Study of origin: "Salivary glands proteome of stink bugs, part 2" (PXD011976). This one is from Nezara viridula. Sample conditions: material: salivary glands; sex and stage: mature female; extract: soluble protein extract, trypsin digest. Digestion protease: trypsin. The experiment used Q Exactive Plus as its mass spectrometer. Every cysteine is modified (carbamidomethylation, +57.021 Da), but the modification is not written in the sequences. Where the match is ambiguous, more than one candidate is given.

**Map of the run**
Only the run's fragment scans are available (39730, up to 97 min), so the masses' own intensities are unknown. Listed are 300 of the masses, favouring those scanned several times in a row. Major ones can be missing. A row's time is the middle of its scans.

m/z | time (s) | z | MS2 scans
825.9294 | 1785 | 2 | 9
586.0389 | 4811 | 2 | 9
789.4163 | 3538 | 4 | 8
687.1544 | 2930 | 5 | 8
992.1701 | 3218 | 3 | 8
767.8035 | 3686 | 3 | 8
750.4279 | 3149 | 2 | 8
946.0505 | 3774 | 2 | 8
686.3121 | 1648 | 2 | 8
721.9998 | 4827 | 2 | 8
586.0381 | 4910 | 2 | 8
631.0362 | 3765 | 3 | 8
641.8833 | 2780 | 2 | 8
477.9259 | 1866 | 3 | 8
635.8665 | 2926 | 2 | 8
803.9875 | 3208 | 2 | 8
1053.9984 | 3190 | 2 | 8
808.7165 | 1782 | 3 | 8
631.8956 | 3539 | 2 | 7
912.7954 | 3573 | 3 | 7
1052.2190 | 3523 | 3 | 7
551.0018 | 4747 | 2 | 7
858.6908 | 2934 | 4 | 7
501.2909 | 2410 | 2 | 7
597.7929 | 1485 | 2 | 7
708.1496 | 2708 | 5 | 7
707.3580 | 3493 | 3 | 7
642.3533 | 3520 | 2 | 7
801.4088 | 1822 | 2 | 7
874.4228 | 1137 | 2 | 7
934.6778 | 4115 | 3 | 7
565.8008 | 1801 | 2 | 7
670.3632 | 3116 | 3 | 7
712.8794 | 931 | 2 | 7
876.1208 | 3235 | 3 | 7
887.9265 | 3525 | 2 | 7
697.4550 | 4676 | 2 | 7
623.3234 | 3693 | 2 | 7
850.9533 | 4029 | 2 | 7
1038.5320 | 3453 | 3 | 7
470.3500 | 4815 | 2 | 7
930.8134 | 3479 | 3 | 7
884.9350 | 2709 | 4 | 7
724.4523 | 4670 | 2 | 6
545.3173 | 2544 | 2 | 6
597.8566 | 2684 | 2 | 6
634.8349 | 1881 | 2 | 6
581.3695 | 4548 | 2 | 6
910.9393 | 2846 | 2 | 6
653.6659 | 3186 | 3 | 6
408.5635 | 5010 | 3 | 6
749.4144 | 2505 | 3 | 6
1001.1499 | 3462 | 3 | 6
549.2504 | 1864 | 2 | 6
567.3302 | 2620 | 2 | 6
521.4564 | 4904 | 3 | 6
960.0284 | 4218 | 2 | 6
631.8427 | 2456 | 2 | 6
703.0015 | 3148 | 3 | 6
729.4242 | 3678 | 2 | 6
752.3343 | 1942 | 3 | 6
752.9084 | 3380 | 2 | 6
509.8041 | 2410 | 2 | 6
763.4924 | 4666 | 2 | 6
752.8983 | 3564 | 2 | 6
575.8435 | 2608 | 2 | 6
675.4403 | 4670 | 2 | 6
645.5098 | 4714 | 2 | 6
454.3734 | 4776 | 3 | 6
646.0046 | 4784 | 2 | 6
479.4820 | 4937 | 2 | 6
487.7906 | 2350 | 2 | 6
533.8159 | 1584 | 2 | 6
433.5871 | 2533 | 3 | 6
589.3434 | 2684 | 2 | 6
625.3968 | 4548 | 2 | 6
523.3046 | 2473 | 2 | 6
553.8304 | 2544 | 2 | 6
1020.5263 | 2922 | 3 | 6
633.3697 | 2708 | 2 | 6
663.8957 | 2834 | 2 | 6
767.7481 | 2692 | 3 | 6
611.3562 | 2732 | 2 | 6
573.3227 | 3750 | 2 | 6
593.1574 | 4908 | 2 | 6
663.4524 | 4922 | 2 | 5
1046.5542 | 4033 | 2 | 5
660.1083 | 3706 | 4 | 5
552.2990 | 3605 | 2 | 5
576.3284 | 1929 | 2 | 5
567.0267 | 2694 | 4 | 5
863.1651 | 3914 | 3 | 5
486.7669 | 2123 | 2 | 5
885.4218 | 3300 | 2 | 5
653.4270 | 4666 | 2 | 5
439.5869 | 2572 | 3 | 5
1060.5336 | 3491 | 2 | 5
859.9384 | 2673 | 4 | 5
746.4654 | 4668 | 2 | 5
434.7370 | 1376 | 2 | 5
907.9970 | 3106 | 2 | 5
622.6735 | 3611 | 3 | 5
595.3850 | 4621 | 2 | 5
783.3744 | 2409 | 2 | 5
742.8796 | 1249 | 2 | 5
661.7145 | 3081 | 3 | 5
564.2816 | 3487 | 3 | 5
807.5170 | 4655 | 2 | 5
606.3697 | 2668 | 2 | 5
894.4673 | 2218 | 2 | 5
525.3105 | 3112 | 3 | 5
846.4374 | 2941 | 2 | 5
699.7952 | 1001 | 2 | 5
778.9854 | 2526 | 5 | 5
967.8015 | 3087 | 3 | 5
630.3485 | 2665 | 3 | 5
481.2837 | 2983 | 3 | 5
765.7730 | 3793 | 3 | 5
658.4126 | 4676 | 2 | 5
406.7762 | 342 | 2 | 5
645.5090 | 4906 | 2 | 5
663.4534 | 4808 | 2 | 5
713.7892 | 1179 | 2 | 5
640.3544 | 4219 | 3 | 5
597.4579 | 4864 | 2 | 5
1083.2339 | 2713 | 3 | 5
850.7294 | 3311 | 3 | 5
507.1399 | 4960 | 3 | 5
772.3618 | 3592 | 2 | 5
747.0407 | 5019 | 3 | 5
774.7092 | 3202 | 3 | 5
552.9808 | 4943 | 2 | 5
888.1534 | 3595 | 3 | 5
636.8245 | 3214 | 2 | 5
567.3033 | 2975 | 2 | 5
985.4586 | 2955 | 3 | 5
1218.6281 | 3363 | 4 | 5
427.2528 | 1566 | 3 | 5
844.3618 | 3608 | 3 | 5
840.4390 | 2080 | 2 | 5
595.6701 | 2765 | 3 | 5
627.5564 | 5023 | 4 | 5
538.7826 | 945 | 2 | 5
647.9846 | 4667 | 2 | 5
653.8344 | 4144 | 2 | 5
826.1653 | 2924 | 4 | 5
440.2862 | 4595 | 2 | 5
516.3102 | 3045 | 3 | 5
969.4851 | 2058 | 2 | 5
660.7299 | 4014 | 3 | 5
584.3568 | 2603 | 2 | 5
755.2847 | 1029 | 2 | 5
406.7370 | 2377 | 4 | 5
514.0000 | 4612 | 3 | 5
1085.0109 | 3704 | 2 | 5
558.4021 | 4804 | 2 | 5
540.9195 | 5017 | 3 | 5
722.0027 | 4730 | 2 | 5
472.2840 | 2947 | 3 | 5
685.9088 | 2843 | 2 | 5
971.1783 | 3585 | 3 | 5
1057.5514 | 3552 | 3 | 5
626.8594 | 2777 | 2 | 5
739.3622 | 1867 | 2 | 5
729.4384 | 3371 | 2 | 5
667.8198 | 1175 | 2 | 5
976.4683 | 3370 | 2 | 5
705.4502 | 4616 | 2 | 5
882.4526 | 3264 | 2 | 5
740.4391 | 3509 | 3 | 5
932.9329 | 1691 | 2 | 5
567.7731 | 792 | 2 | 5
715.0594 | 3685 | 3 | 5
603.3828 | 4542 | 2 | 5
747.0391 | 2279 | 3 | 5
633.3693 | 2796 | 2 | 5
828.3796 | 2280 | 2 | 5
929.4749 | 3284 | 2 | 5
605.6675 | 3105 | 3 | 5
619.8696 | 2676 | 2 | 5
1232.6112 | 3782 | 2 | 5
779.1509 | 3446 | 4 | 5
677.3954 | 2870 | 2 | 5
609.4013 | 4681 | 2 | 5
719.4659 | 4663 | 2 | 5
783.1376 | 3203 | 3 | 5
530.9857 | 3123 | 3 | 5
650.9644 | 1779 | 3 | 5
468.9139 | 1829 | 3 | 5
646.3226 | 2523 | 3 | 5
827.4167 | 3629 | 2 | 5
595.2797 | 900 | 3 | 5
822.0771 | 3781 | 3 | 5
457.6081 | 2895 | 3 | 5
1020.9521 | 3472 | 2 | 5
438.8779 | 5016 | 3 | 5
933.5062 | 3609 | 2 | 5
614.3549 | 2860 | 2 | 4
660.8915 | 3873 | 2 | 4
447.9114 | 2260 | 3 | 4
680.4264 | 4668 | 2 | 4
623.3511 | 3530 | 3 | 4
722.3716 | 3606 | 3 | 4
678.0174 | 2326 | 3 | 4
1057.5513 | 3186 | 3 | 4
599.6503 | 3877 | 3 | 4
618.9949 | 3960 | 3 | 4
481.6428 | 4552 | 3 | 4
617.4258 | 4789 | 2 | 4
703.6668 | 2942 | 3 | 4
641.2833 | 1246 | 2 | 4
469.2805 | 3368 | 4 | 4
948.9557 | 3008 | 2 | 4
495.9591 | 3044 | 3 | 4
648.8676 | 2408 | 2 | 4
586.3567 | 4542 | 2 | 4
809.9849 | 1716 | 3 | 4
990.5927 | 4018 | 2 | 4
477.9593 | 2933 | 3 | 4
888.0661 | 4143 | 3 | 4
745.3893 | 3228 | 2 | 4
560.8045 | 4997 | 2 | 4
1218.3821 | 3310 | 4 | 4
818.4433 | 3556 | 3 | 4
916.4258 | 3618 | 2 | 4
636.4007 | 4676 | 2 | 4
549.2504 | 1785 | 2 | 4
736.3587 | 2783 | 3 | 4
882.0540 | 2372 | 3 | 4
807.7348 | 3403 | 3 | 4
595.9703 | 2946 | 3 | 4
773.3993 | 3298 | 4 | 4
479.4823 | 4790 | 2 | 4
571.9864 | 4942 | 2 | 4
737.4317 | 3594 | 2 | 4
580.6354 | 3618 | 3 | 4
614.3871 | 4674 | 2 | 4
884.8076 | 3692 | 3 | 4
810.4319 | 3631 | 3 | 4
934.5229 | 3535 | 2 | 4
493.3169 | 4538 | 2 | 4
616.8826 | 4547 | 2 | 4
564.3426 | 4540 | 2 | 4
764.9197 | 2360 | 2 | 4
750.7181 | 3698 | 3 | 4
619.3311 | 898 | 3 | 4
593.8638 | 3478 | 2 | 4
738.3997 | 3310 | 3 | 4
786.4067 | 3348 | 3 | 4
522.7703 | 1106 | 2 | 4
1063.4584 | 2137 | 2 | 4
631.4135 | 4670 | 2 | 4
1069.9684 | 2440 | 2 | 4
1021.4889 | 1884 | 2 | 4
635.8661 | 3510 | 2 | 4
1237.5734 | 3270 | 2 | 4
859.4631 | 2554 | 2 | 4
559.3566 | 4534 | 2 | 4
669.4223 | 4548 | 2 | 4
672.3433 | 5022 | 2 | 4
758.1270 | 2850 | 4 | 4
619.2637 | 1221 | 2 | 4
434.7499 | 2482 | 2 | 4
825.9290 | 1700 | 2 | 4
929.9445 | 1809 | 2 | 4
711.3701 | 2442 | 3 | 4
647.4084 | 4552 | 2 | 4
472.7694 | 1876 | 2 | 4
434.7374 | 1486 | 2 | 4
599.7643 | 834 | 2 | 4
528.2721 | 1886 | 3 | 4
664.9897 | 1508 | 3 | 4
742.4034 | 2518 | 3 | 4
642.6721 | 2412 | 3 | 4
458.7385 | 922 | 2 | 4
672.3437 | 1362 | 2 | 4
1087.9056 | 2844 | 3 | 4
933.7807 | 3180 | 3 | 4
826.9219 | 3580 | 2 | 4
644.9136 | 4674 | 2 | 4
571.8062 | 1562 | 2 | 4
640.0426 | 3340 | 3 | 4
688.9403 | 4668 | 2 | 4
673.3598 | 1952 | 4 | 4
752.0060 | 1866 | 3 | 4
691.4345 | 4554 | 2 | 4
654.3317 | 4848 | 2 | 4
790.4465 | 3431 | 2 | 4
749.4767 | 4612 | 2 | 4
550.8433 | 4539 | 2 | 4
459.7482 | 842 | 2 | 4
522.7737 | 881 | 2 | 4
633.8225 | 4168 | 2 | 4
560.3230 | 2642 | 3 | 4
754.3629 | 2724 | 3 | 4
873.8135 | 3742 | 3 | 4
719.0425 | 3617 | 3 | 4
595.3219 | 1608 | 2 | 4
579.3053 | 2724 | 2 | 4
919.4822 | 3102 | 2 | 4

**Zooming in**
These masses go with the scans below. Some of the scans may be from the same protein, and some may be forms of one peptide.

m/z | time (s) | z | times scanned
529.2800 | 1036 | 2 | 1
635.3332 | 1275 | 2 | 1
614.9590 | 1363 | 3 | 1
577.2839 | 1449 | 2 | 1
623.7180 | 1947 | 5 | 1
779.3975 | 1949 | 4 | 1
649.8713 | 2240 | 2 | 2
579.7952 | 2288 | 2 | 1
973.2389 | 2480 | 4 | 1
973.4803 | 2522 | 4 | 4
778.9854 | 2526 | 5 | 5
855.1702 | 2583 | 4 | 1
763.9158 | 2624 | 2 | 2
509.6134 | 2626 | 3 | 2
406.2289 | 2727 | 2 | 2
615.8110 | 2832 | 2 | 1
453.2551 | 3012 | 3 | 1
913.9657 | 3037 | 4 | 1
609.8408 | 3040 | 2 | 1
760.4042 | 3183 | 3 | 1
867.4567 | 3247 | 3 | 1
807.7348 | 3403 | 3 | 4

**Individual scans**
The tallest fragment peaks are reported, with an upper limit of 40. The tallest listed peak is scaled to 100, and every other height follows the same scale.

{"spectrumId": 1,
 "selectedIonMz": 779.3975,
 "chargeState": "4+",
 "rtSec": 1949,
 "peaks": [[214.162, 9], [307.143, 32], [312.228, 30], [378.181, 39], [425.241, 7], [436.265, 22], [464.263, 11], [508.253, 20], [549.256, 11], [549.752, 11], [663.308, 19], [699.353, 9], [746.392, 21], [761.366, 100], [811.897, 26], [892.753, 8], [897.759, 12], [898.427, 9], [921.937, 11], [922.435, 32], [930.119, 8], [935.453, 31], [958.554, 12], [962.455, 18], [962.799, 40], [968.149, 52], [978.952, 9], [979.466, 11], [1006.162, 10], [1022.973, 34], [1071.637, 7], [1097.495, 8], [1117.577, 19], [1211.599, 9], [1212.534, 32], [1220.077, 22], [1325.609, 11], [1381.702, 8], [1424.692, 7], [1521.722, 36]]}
Proposed sequence: VIVLNHPGQISNGYTPVLDCHTAHIACK - 99%
From: Elongation factor 1-alpha (NEZAVI_LOCUS14427, A0A9P0HRN9)
Fragment assignments:
y2 307.143
b3 312.228
y3 378.181
internal PVLD 425.241
internal VLNH 464.263
y9++ 549.256
y11++ 663.308
y6 699.353
y13++ 761.366
y14++ 811.897
y16++ 921.937
b9 958.554
y26+++ 968.149
y17++ 978.952
b10 1071.637
y9 1097.495
y10 1212.534
y22++ 1220.077
y11 1325.609
y12 1424.692
y13 1521.722

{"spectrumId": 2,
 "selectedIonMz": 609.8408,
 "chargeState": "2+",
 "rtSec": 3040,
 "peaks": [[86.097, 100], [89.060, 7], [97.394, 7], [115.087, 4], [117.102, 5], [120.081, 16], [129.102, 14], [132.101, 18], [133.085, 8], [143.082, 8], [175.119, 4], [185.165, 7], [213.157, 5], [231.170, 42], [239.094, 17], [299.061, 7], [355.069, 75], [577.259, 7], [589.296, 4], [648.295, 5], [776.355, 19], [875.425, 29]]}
Proposed sequence: AAADFTAQVIVL - 99%
From: Elongation factor 1-alpha (NEZAVI_LOCUS14427, A0A9P0HRN9)
Fragment assignments:
imm. L/I 86.097
a2 115.087
imm. F 120.081
y1 132.101
b2 143.082
y2-H2O 213.157
y2 231.170
b6 577.259
b7 648.295
b8 776.355
b9 875.425

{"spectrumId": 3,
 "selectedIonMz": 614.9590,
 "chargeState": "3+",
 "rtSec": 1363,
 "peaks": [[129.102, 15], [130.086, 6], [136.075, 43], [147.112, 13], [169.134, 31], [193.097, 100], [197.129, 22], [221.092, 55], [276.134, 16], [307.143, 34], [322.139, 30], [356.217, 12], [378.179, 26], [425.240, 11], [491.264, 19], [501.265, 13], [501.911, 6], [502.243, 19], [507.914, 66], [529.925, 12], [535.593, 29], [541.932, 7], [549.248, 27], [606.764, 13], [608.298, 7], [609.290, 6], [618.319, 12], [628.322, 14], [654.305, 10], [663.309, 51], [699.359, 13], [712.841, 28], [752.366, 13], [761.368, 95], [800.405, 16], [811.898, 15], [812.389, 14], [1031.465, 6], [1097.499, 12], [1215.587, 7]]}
Compared with scan 1, this peptide measures about 1271.71 Da lighter. Shared peaks include scan 1's y2, y3, y6, y9, y9++, y11++, y13++ and y14++.
Proposed sequence: GYTPVLDCHTAHIACK - 99%
From: Elongation factor 1-alpha (NEZAVI_LOCUS14427, A0A9P0HRN9)
Fragment assignments:
y1-H2O 129.102
y1-NH3 130.086
imm. Y 136.075
y1 147.112
internal PV-CO 169.134
a2 193.097
internal PV 197.129
b2 221.092
y2 307.143
b3 322.139
y3 378.179
internal PVLD 425.240
y4 491.264
y13+++ 507.914
y9++ 549.248
y10++ 606.764
y5 628.322
y11-H2O++ 654.305
y11++ 663.309
y6 699.359
y12++ 712.841
y13-H2O++ 752.366
y13++ 761.368
y7 800.405
y14++ 811.898
y9 1097.499

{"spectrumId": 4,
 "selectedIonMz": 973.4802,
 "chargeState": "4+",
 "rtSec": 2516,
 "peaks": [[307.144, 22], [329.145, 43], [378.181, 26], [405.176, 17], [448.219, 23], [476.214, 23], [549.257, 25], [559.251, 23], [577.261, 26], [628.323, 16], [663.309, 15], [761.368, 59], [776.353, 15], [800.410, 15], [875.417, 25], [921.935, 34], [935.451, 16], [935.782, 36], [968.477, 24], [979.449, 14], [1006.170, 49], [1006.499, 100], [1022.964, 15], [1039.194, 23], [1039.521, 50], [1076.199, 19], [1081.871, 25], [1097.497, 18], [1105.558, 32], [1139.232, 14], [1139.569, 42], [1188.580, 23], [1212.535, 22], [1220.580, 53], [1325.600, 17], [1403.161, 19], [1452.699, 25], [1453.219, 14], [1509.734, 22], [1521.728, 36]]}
Against scan 1, this peptide measures about 776.33 Da heavier. The peaks in common include scan 1's y9, y9++, y10, y11, y11++, y13, y13++ and y16++.
Proposed sequence: AAADFTAQVIVLNHPGQISN[Deamidated]GYTPVLDCHTAHIACK - 98%
From: Elongation factor 1-alpha (NEZAVI_LOCUS14427, A0A9P0HRN9)
Fragment assignments:
y2 307.144
b4 329.145
y3 378.181
internal AADF 405.176
a5 448.219
b5 476.214
y9++ 549.257
b6-H2O 559.251
b6 577.261
y5 628.323
y11++ 663.309
y13++ 761.368
b8 776.353
y7 800.410
b9 875.417
y16++ 921.935
y25+++ 935.451
y25+++ iso1 935.782
y26+++ 968.477
y17++ 979.449
y27+++ 1006.170
y27+++ iso1 1006.499
y18++ 1022.964
y28+++ 1039.194
y28+++ iso1 1039.521
y29+++ 1081.871
y9 1097.497
y30+++ 1105.558
y31+++ 1139.232
y31+++ iso1 1139.569
y10 1212.535
y22++ 1220.580
y11 1325.600
y13 1521.728

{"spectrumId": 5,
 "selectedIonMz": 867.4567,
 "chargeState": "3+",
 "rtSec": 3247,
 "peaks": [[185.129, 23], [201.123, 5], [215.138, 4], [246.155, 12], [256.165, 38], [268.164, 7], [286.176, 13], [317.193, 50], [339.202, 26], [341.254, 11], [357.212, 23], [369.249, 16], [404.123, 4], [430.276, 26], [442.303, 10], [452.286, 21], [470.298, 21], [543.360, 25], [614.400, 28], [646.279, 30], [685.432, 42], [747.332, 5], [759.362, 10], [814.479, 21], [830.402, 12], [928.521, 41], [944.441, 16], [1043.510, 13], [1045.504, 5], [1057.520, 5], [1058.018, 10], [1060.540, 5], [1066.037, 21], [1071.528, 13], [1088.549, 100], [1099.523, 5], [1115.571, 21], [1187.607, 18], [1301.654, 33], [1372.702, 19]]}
Proposed sequence: LAALTPGFTGADIANVCNEAALIAAR - 99%
From: AAA+ ATPase domain-containing protein (NEZAVI_LOCUS6117, A0A9P0H5W6)
Fragment assignments:
b2 185.129
internal LT 215.138
y2 246.155
b3 256.165
internal ALT-H2O 268.164
internal ALT 286.176
y3 317.193
a4 341.254
internal AALT 357.212
b4 369.249
internal CNE 404.123
y4 430.276
a5 442.303
b5-H2O 452.286
b5 470.298
y5 543.360
y6 614.400
y7 685.432
y8 814.479
y9 928.521
y21-NH3++ 1057.520
y21-NH3++ iso1 1058.018
y21++ 1066.037
y10-NH3 1071.528
y10 1088.549
b12 1115.571
y11 1187.607
y12 1301.654
y13 1372.702

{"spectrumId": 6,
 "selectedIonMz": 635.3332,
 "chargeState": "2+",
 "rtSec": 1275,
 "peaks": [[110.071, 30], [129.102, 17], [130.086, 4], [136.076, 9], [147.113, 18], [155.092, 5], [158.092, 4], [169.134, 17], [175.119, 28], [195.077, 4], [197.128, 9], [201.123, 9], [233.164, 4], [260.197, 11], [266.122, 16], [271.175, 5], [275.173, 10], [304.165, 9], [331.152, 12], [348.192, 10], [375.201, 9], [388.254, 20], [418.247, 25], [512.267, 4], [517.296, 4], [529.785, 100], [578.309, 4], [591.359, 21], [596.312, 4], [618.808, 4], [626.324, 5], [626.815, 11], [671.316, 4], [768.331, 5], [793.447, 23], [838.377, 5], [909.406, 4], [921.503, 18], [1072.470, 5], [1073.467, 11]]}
Proposed sequence: NPHQYIELGAK - 99%
From: AAA+ ATPase domain-containing protein (NEZAVI_LOCUS6117, A0A9P0H5W6)
Fragment assignments:
imm. H 110.071
y1-H2O 129.102
y1-NH3 130.086
imm. Y 136.076
y1 147.113
b2-NH3 195.077
y2-NH3 201.123
internal HQ 266.122
y3 275.173
b3-H2O 331.152
y4 388.254
y5 517.296
y9++ 529.785
y10++ 578.309
precursor-H2O++ 626.324
precursor-NH3++ 626.815
y7 793.447
y8 921.503

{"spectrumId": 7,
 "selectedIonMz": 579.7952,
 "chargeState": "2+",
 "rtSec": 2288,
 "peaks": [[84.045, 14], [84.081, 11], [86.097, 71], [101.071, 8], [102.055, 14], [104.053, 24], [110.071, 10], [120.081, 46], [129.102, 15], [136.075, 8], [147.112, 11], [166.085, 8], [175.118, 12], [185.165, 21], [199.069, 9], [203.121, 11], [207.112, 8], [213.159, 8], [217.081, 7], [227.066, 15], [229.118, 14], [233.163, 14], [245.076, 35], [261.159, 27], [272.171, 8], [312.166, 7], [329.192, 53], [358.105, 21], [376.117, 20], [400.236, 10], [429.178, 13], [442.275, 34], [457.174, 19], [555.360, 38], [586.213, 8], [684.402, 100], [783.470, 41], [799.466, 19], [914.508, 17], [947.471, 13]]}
Proposed sequence: EDMVELLGPR - 99%
From: AAA+ ATPase domain-containing protein (NEZAVI_LOCUS6117, A0A9P0H5W6)
Fragment assignments:
imm. E-H2O 84.045
imm. L/I 86.097
a1 102.055
imm. M 104.053
y1 175.118
a2 217.081
b2-H2O 227.066
internal VE 229.118
b2 245.076
y2 272.171
y3-NH3 312.166
y3 329.192
b3-H2O 358.105
b3 376.117
y4 442.275
b4-H2O 457.174
y5 555.360
b5-H2O 586.213
y6 684.402
y7 783.470
y8 914.508

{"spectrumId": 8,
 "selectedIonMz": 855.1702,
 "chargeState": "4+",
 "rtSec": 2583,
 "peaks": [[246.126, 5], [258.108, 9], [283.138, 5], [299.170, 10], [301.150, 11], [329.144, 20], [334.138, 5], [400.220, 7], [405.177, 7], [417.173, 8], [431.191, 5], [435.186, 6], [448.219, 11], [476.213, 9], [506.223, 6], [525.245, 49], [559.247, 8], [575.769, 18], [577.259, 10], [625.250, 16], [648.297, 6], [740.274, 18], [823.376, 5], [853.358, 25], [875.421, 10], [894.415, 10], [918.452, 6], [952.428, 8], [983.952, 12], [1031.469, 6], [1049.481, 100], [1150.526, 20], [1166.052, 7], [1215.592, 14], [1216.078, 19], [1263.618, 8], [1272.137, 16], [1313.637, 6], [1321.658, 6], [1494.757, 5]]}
Relative to scan 2, the neutral mass is about 2198.98 Da heavier. The peaks in common include scan 2's b6, b7 and b9.
Proposed sequence: AAADFTAQVIVLNHPGQISNGYTPVLDCHTAH - 90%
From: Elongation factor 1-alpha (NEZAVI_LOCUS14427, A0A9P0HRN9)
Fragment assignments:
internal AAD 258.108
internal PGQ 283.138
internal AQV 299.170
a4 301.150
b4 329.144
internal ADF 334.138
internal TAQV 400.220
internal AADF 405.177
internal ADFT 435.186
a5 448.219
b5 476.213
y9++ 525.245
b6-H2O 559.247
y10++ 575.769
b6 577.259
y5 625.250
b7 648.297
y6 740.274
y7 853.358
b9 875.421
y8 952.428
y18++ 983.952
y9-H2O 1031.469
y9 1049.481
y10 1150.526
y21++ 1166.052
y22++ 1215.592
y23-NH3++ 1263.618
y23++ 1272.137
y24++ 1321.658

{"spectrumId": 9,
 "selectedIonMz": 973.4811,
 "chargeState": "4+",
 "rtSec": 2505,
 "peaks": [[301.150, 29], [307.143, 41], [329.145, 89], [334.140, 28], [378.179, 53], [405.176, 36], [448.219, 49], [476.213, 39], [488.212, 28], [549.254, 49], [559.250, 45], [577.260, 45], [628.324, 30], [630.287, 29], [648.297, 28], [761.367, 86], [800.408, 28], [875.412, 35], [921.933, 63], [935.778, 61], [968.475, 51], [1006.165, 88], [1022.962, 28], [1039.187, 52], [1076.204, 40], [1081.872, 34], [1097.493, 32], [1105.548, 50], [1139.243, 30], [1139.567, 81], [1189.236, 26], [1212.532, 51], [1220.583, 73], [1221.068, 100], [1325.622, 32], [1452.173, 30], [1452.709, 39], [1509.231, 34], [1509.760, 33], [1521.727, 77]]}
Same precursor as scan 4 and at about the same time. The peaks in common include that scan's y18++, y22++, y26+++, y27+++, y28+++, y29+++, y30+++ and y31+++.
Proposed sequence: AAADFTAQVIVLNHPGQISN[Deamidated]GYTPVLDCHTAHIACK - 95%
From: Elongation factor 1-alpha (NEZAVI_LOCUS14427, A0A9P0HRN9)
Fragment assignments:
a4 301.150
y2 307.143
b4 329.145
internal ADF 334.140
y3 378.179
internal AADF 405.176
a5 448.219
b5 476.213
y9++ 549.254
b6-H2O 559.250
b6 577.260
y5 628.324
b7-H2O 630.287
b7 648.297
y13++ 761.367
y7 800.408
y16++ 921.933
y26+++ 968.475
y27+++ 1006.165
y18++ 1022.962
y28+++ 1039.187
y29+++ 1081.872
y9 1097.493
y30+++ 1105.548
y31+++ 1139.243
y10 1212.532
y22++ 1220.583
y11 1325.622
y13 1521.727

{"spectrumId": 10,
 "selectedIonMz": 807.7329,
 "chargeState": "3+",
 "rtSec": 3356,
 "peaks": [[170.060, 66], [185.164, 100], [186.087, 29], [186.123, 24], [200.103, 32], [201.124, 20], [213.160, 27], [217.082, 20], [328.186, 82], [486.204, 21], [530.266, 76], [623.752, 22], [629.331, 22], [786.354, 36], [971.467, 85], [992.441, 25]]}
Proposed sequence: VLDMAVESYLSEIGKPNNWGQA - 90%
From: Putative exosome complex component RRP41 (NEZAVI_LOCUS12938, A0A9P0MTL6)
Fragment assignments:
a2 185.164
internal GQ 186.087
internal GK 186.123
y2-H2O 200.103
internal LS 201.124
b2 213.160
internal ES 217.082
b3 328.186
b5 530.266
b6 629.331
y7 786.354
y9 971.467

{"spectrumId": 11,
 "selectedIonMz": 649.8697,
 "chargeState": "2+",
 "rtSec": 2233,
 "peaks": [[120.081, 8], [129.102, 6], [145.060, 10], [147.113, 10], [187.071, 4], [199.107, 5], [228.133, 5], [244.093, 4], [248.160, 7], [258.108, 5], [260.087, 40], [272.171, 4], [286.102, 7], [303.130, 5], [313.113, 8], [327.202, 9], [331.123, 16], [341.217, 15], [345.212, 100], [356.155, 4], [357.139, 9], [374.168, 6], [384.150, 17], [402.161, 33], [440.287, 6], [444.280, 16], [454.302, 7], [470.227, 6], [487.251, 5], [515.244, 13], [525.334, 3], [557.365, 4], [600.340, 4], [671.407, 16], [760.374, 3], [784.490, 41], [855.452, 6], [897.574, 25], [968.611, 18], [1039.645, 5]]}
Proposed sequence: SGDAAIINLVPTK - 99%
From: Elongation factor 1-alpha (NEZAVI_LOCUS14427, A0A9P0HRN9)
Fragment assignments:
y1-H2O 129.102
b2 145.060
y1 147.113
internal DA 187.071
internal PT 199.107
internal IN 228.133
internal GDA 244.093
y2 248.160
internal DAA 258.108
b3 260.087
a4 303.130
b4-H2O 313.113
y3-H2O 327.202
b4 331.123
internal IIN 341.217
y3 345.212
a5 374.168
b5-H2O 384.150
b5 402.161
y8-H2O++ 440.287
y4 444.280
internal IINL 454.302
a6 487.251
b6 515.244
y5 557.365
y6 671.407
y7 784.490
b9 855.452
y8 897.574
y9 968.611
y10 1039.645

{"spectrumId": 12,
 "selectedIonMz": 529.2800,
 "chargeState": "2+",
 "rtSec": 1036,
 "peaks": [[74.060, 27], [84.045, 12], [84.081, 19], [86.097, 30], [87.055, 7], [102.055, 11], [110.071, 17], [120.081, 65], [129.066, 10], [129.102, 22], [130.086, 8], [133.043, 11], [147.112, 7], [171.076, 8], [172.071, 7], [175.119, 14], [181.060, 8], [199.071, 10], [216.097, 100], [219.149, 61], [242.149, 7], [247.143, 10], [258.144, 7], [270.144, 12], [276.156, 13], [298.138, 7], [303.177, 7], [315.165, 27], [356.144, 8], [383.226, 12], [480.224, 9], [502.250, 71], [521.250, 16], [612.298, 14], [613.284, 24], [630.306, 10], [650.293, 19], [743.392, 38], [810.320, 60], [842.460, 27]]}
Proposed sequence: TNVLQPEEK - 99%
From: AAA+ ATPase domain-containing protein (NEZAVI_LOCUS6117, A0A9P0H5W6)
Fragment assignments:
a1 74.060
imm. E-H2O 84.045
imm. K-NH3 84.081
imm. L/I 86.097
imm. N 87.055
imm. E 102.055
y1-H2O 129.102
y1-NH3 130.086
y1 147.112
b2-NH3 199.071
b2 216.097
internal LQ 242.149
y2-H2O 258.144
y2 276.156
b3-NH3 298.138
b3 315.165
internal PEE 356.144
y4 502.250
y5-H2O 612.298
y5-NH3 613.284
y5 630.306
y6 743.392
y7 842.460

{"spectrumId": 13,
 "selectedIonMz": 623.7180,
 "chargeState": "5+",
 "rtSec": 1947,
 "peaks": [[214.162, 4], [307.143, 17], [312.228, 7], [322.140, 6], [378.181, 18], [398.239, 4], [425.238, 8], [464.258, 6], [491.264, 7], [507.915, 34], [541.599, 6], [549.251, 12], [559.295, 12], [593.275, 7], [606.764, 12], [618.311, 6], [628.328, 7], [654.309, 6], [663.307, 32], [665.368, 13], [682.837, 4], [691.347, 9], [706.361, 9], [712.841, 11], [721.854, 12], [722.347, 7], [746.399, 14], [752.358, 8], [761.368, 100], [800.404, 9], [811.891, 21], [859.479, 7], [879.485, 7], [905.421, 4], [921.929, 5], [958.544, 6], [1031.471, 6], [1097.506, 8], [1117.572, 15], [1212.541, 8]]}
Same neutral mass as scan 1, at another charge and at about the same time. The peaks in common include scan 1's y2, y3, y9, y9++, y11++, y13++, y14++ and y16++.
Proposed sequence: VIVLNHPGQISNGYTPVLDCHTAHIACK - 99%
From: Elongation factor 1-alpha (NEZAVI_LOCUS14427, A0A9P0HRN9)
Fragment assignments:
y2 307.143
b3 312.228
internal GYT 322.140
y3 378.181
internal PVLD 425.238
internal VLNH 464.258
y4 491.264
y13+++ 507.915
y14+++ 541.599
y9++ 549.251
y10++ 606.764
y5 628.328
y11-H2O++ 654.309
y11++ 663.307
b13++ 665.368
y12++ 712.841
y13-H2O++ 752.358
y13++ 761.368
y7 800.404
y14++ 811.891
y16++ 921.929
b9 958.544
y9 1097.506

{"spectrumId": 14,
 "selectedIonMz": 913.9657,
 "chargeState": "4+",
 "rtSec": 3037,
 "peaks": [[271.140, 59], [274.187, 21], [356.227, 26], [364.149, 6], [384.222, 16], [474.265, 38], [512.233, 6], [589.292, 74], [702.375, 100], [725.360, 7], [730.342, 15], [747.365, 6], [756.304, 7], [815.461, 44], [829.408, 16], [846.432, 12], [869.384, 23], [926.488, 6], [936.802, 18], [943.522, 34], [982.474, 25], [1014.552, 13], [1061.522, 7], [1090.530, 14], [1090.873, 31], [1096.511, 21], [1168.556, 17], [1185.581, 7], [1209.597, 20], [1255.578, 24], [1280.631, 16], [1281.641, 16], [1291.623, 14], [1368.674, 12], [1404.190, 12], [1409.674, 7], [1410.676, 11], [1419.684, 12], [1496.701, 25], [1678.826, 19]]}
Proposed sequence: VGNLSFEVPKPGDMVFEKPYSESTAQLIDAEVR - 90%
From: AAA+ ATPase domain-containing protein (NEZAVI_LOCUS6117, A0A9P0H5W6)
Fragment assignments:
b3 271.140
y2 274.187
a4 356.227
internal SFE 364.149
b4 384.222
y4 474.265
y5 589.292
y6 702.375
b7-NH3 730.342
b7 747.365
y7 815.461
b8-NH3 829.408
b8 846.432
y8-NH3 926.488
y8 943.522
y9 1014.552
y28+++ 1061.522
y29+++ 1090.530
y29+++ iso1 1090.873
y23++ 1291.623
y25++ 1404.190
b26-H2O++ 1410.676
b26++ 1419.684
y15 1678.826

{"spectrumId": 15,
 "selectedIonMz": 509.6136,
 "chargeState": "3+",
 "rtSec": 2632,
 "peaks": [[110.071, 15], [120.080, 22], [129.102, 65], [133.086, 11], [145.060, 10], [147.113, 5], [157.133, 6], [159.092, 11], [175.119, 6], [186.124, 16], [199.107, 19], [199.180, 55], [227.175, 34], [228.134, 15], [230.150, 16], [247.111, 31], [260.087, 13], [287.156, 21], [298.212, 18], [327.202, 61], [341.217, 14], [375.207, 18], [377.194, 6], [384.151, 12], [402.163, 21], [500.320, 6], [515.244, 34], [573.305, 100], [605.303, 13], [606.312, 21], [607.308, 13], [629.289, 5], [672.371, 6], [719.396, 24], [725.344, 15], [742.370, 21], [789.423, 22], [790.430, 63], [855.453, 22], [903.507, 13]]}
Compared with scan 11, the neutral mass is about 228.09 Da heavier. Recurring here: scan 11's b2, b3, b5, b6 and b9. Shifted by that mass: scan 11's y1 to 375.207 (y3 here), y3 to 573.305 (y5 here), y4 to 672.371 (y6 here).
Proposed sequence: SGDAAIINLVPTKPM - 99%
From: Elongation factor 1-alpha (NEZAVI_LOCUS14427, A0A9P0HRN9)
Fragment assignments:
b2 145.060
y2 247.111
b3 260.087
y5++ 287.156
internal AII 298.212
internal NLV 327.202
internal IIN 341.217
y3 375.207
b5-H2O 384.151
b5 402.163
b6 515.244
y5 573.305
y6 672.371
b8-NH3 725.344
b8 742.370
b9 855.453

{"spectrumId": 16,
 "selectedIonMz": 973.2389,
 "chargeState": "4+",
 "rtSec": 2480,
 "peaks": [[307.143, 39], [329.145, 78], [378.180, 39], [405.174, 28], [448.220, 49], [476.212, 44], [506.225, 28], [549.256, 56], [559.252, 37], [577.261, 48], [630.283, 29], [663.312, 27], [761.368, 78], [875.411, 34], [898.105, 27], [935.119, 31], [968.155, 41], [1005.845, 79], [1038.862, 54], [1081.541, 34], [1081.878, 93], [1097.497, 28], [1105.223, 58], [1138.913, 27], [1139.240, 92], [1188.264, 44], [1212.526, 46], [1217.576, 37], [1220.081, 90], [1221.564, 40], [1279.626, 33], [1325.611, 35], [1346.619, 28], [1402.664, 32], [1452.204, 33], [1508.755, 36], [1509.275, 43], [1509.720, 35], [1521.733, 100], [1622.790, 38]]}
Compared with scan 4, this peptide measures about 0.97 Da lighter. Recurring here: that scan's y3, y9, y9++, y10, y11, y11++, y13 and y13++. Moved by the same mass, divided by the ion's charge: scan 4's y22++ to 1220.081, y25+++ to 935.119, y26+++ to 968.155, y27+++ to 1005.845, y28+++ to 1038.862.
Proposed sequence: AAADFTAQVIVLNHPGQISNGYTPVLDCHTAHIACK - 90%
From: Elongation factor 1-alpha (NEZAVI_LOCUS14427, A0A9P0HRN9)
Fragment assignments:
y2 307.143
b4 329.145
y3 378.180
internal AADF 405.174
a5 448.220
b5 476.212
y9++ 549.256
b6-H2O 559.252
b6 577.261
b7-H2O 630.283
y11++ 663.312
y13++ 761.368
y25+++ 935.119
y26+++ 968.155
y27+++ 1005.845
y28+++ 1038.862
y29+++ 1081.541
y29+++ iso1 1081.878
y9 1097.497
y30+++ 1105.223
y31+++ 1138.913
y31+++ iso1 1139.240
y10 1212.526
y22++ 1220.081
y11 1325.611
y13 1521.733
y14 1622.790

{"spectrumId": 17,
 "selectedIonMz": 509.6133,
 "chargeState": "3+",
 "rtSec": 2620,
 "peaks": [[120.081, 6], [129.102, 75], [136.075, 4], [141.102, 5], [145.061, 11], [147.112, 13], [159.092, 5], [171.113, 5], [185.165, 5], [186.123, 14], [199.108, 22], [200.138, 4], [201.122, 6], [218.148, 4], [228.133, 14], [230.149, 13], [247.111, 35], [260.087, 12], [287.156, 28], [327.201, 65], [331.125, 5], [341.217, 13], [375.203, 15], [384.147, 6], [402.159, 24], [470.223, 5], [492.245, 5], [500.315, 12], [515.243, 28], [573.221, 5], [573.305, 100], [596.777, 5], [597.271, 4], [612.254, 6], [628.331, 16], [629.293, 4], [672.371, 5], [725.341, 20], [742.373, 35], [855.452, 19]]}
Same precursor as scan 15 and at about the same time. Shared peaks include scan 15's b6, b8, b9, y2, y3, y5, y5++ and y6.
Proposed sequence: SGDAAIINLVPTKPM - 99%
From: Elongation factor 1-alpha (NEZAVI_LOCUS14427, A0A9P0HRN9)
Fragment assignments:
b2 145.061
internal PT-CO 171.113
internal PT 199.108
internal IN-CO 200.138
internal IN 228.133
internal TK 230.149
y2 247.111
b3 260.087
y5++ 287.156
internal NLV 327.201
b4 331.125
internal IIN 341.217
y3 375.203
b5-H2O 384.147
b5 402.159
b6 515.243
y5 573.305
b7 628.331
y6 672.371
b8-NH3 725.341
b8 742.373
b9 855.452

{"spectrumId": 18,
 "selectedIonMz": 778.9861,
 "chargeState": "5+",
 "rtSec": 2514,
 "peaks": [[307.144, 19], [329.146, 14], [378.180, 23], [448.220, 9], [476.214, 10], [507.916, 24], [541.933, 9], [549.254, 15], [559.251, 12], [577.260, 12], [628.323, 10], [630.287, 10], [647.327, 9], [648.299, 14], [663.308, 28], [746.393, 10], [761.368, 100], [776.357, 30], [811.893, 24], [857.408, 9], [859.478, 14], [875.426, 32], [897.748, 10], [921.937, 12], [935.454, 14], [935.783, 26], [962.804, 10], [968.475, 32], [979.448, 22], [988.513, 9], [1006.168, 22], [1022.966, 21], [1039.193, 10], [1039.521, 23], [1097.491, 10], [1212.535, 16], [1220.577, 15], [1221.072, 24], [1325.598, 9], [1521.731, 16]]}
The same neutral mass as scan 9, at another charge and at about the same time. Recurring here: scan 9's y13, y13++, y16++, y18++, y22++, y26+++, y27+++ and y28+++.
Proposed sequence: AAADFTAQVIVLNHPGQISN[Deamidated]GYTPVLDCHTAHIACK - 98%
From: Elongation factor 1-alpha (NEZAVI_LOCUS14427, A0A9P0HRN9)
Fragment assignments:
y2 307.144
b4 329.146
y3 378.180
a5 448.220
b5 476.214
y13+++ 507.916
y9++ 549.254
b6-H2O 559.251
b6 577.260
y5 628.323
b7-H2O 630.287
b7 648.299
y11++ 663.308
y13++ 761.368
b8 776.357
y14++ 811.893
b9-H2O 857.408
b9 875.426
y24+++ 897.748
y16++ 921.937
y25+++ 935.454
y25+++ iso1 935.783
y26+++ 968.475
y17++ 979.448
b10 988.513
y27+++ 1006.168
y18++ 1022.966
y28+++ 1039.193
y28+++ iso1 1039.521
y9 1097.491
y10 1212.535
y22++ 1220.577
y22++ iso1 1221.072
y11 1325.598
y13 1521.731

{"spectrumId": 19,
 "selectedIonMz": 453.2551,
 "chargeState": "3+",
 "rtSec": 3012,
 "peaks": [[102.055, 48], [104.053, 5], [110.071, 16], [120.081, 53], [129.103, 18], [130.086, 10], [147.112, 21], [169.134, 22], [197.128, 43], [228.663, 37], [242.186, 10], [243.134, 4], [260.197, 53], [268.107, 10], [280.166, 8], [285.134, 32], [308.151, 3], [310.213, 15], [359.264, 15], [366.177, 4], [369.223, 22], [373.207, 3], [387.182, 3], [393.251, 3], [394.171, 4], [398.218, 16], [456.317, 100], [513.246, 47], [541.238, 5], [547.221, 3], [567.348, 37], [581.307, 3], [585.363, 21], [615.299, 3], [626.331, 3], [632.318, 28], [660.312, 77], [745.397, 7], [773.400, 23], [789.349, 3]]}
Proposed sequence: FHLDFLEPVLK - 99%
From: Putative exosome complex component RRP41 (NEZAVI_LOCUS12938, A0A9P0MTL6)
Fragment assignments:
imm. E 102.055
imm. H 110.071
imm. F 120.081
y1-H2O 129.103
y1-NH3 130.086
y1 147.112
internal PV-CO 169.134
internal PV 197.128
y4++ 228.663
y2-H2O 242.186
internal LE 243.134
y2 260.197
b2 285.134
internal PVL 310.213
y3 359.264
internal HLD 366.177
b3 398.218
y4 456.317
b4 513.246
y5-H2O 567.348
y5 585.363
a5 632.318
b5 660.312
a6 745.397
b6 773.400

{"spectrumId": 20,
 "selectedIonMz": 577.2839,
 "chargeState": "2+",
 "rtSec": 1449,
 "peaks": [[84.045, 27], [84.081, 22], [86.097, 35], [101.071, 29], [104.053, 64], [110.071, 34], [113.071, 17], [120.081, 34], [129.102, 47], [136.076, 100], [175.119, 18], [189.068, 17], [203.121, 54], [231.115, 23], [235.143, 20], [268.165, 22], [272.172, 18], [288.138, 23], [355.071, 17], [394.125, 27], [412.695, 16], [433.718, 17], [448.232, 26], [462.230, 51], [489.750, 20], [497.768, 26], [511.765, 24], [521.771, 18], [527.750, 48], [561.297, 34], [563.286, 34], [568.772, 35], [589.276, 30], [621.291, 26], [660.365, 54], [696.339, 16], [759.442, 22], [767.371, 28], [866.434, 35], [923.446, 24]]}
Proposed sequence: MGKAMSRMNK - 40% / DDYVVTVGER selected as M+1 - 20%
The fragments do not clearly separate these candidates.
From: Uncharacterized protein (NEZAVI_LOCUS14170, A0A9P0HQ35), if the peptide is right
Fragment assignments (best match):
imm. K-NH3 84.081
imm. M 104.053
y1-H2O 129.102
b2 189.068
y9++ 511.765
precursor-NH3++ 568.772

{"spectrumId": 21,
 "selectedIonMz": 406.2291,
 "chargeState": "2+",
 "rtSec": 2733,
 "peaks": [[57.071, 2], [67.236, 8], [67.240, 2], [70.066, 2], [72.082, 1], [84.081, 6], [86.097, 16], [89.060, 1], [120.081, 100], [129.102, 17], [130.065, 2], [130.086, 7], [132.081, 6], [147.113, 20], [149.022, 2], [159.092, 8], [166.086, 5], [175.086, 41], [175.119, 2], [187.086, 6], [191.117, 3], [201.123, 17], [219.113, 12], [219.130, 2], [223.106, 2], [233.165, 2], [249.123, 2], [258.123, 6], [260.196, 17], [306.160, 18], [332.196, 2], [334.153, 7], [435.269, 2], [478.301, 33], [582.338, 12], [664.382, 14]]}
Proposed sequence: unidentified

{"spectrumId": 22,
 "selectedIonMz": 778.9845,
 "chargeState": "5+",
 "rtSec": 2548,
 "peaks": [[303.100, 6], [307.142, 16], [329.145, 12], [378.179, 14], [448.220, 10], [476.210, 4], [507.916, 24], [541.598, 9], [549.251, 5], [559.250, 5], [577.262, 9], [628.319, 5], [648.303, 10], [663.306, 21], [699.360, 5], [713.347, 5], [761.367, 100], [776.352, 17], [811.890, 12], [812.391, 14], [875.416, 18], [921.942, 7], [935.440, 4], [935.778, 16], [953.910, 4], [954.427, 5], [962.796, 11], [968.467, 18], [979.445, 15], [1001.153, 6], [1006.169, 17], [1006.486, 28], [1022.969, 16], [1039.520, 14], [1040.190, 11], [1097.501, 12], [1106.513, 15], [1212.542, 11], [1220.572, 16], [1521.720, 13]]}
The same neutral mass as scan 4, at another charge. Shared peaks include scan 4's y13++, y16++, y17++, y18++, y22++, y25+++, y26+++ and y27+++.
Proposed sequence: AAADFTAQVIVLNHPGQISN[Deamidated]GYTPVLDCHTAHIACK - 98%
From: Elongation factor 1-alpha (NEZAVI_LOCUS14427, A0A9P0HRN9)
Fragment assignments:
y2 307.142
b4 329.145
y3 378.179
a5 448.220
b5 476.210
y13+++ 507.916
y14+++ 541.598
y9++ 549.251
b6-H2O 559.250
b6 577.262
y5 628.319
b7 648.303
y11++ 663.306
y6 699.360
y13++ 761.367
b8 776.352
y14++ 811.890
y14++ iso1 812.391
b9 875.416
y16++ 921.942
y25+++ 935.440
y26+++ 968.467
y17++ 979.445
y27+++ 1006.169
y18++ 1022.969
y9 1097.501
y10 1212.542
y22++ 1220.572
y13 1521.720

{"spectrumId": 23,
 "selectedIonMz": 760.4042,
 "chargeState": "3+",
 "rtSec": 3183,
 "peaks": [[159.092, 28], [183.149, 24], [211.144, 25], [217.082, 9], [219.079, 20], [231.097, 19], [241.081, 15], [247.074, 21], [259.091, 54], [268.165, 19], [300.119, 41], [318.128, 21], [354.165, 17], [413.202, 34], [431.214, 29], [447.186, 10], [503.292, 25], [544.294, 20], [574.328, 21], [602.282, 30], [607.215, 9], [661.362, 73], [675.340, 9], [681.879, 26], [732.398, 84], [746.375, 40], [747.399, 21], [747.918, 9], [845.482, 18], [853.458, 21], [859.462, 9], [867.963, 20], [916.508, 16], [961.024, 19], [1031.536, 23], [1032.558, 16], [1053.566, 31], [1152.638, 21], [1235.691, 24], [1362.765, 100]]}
Proposed sequence: EEIFGPIMPIVTVANAHEAIK - 90%
From: Aldehyde dehydrogenase (NEZAVI_LOCUS14942, A0A9P0HSD3)
Fragment assignments:
a2 231.097
b2-H2O 241.081
b2 259.091
internal GPI 268.165
b3-H2O 354.165
y13++ 681.879
y14++ 747.399
y8 853.458
y10 1053.566
y11 1152.638
y13 1362.765
Probably co-isolated: SETIIIVCPYADALASASAVAR, 3+, precursor 760.06. Ions: b2 217.082, b3 318.128, b4 431.214, y5 503.292, b5 544.294, y6 574.328, y7 661.362, y8 732.398, y9 845.482

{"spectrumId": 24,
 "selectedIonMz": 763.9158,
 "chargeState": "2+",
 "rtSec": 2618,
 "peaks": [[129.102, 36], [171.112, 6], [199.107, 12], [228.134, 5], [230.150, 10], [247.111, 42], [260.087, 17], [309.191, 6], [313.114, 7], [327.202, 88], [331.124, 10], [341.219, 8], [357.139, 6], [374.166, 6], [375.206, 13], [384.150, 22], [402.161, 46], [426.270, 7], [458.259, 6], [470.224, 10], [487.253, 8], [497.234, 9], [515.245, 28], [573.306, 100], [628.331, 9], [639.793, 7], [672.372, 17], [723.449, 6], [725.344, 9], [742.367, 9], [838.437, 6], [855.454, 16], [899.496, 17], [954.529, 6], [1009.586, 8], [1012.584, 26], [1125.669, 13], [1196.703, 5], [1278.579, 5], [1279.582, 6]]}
Same neutral mass as scan 17, at another charge and at about the same time. Shared peaks include scan 17's b6, b7, b8, b9, y2, y3, y5 and y6.
Proposed sequence: SGDAAIINLVPTKPM - 99%
From: Elongation factor 1-alpha (NEZAVI_LOCUS14427, A0A9P0HRN9)
Fragment assignments:
internal PT-CO 171.112
internal PT 199.107
internal IN 228.134
internal TK 230.150
y2 247.111
b3 260.087
b4-H2O 313.114
internal NLV 327.202
b4 331.124
internal IIN 341.219
a5 374.166
y3 375.206
b5-H2O 384.150
b5 402.161
internal VPTK 426.270
a6 487.253
b6-H2O 497.234
b6 515.245
y5 573.306
b7 628.331
y6 672.372
b8-NH3 725.344
b8 742.367
b9 855.454
y8 899.496
b10 954.529
y9 1012.584
y10 1125.669
y11 1196.703

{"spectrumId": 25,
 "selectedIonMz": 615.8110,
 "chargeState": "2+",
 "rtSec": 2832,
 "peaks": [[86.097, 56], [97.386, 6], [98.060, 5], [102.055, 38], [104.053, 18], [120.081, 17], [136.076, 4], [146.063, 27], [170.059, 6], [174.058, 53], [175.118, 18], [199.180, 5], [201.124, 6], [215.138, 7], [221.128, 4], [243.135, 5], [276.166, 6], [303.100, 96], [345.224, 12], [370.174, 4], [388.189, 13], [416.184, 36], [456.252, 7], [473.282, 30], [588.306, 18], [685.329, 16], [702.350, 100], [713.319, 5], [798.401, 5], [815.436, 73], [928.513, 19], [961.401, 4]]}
Proposed sequence: [Acetyl]-MELLNDQGLR - 99%
From: Putative exosome complex component RRP41 (NEZAVI_LOCUS12938, A0A9P0MTL6)
Fragment assignments:
imm. L/I 86.097
imm. E 102.055
imm. M 104.053
a1 146.063
b1 174.058
y1 175.118
internal EL-CO 215.138
internal EL 243.135
b2 303.100
y3 345.224
a3 388.189
b3 416.184
y4-NH3 456.252
y4 473.282
y5 588.306
y6-NH3 685.329
y6 702.350
y7-NH3 798.401
y7 815.436
y8 928.513

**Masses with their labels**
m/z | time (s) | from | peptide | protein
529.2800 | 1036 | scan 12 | TNVLQPEEK | AAA+ ATPase domain-containing protein (A0A9P0H5W6)
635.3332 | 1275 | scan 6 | NPHQYIELGAK | AAA+ ATPase domain-containing protein (A0A9P0H5W6)
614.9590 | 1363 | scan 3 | GYTPVLDCHTAHIACK | Elongation factor 1-alpha (A0A9P0HRN9)
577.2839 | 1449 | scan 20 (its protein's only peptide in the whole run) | MGKAMSRMNK (only a guess) | Uncharacterized protein (A0A9P0HQ35), if the peptide is right (rests on one peptide)
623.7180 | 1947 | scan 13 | VIVLNHPGQISNGYTPVLDCHTAHIACK | Elongation factor 1-alpha (A0A9P0HRN9)
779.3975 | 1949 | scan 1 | VIVLNHPGQISNGYTPVLDCHTAHIACK | Elongation factor 1-alpha (A0A9P0HRN9)
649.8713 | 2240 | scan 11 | SGDAAIINLVPTK | Elongation factor 1-alpha (A0A9P0HRN9)
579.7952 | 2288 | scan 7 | EDMVELLGPR | AAA+ ATPase domain-containing protein (A0A9P0H5W6)
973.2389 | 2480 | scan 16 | AAADFTAQVIVLNHPGQISNGYTPVLDCHTAHIACK | Elongation factor 1-alpha (A0A9P0HRN9)
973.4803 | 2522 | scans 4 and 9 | AAADFTAQVIVLNHPGQISN[Deamidated]GYTPVLDCHTAHIACK | Elongation factor 1-alpha (A0A9P0HRN9)
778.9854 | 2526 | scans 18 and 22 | AAADFTAQVIVLNHPGQISN[Deamidated]GYTPVLDCHTAHIACK | Elongation factor 1-alpha (A0A9P0HRN9)
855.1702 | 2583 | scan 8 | AAADFTAQVIVLNHPGQISNGYTPVLDCHTAH | Elongation factor 1-alpha (A0A9P0HRN9)
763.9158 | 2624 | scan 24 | SGDAAIINLVPTKPM | Elongation factor 1-alpha (A0A9P0HRN9)
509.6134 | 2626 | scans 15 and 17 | SGDAAIINLVPTKPM | Elongation factor 1-alpha (A0A9P0HRN9)
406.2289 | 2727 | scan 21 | unlabelled | -
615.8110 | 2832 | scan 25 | [Acetyl]-MELLNDQGLR | Putative exosome complex component RRP41 (A0A9P0MTL6)
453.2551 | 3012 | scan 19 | FHLDFLEPVLK | Putative exosome complex component RRP41 (A0A9P0MTL6)
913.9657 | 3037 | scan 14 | VGNLSFEVPKPGDMVFEKPYSESTAQLIDAEVR | AAA+ ATPase domain-containing protein (A0A9P0H5W6)
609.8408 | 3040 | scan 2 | AAADFTAQVIVL | Elongation factor 1-alpha (A0A9P0HRN9)
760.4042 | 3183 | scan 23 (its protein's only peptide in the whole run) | EEIFGPIMPIVTVANAHEAIK | Aldehyde dehydrogenase (A0A9P0HSD3) (rests on one peptide)
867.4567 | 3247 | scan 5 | LAALTPGFTGADIANVCNEAALIAAR | AAA+ ATPase domain-containing protein (A0A9P0H5W6)
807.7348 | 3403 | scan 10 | VLDMAVESYLSEIGKPNNWGQA | Putative exosome complex component RRP41 (A0A9P0MTL6)

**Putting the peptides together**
- Scans 1, 2, 3, 4, 8, 9, 11, 13, 15, 16, 17, 18, 22 and 24: 7 peptides of Elongation factor 1-alpha (NEZAVI_LOCUS14427, A0A9P0HRN9). These scans cover residues 336-371 and 396-410 of its 462 residues.
- Scans 5, 6, 7, 12 and 14: 5 peptides of AAA+ ATPase domain-containing protein (NEZAVI_LOCUS6117, A0A9P0H5W6). These scans cover residues 325-335, 503-528, 554-562, 664-696 and 733-742 of its 797 residues.
- Scans 10, 19 and 25: 3 peptides of Putative exosome complex component RRP41 (NEZAVI_LOCUS12938, A0A9P0MTL6). These scans cover residues 1-10, 204-214 and 226-247 of its 247 residues.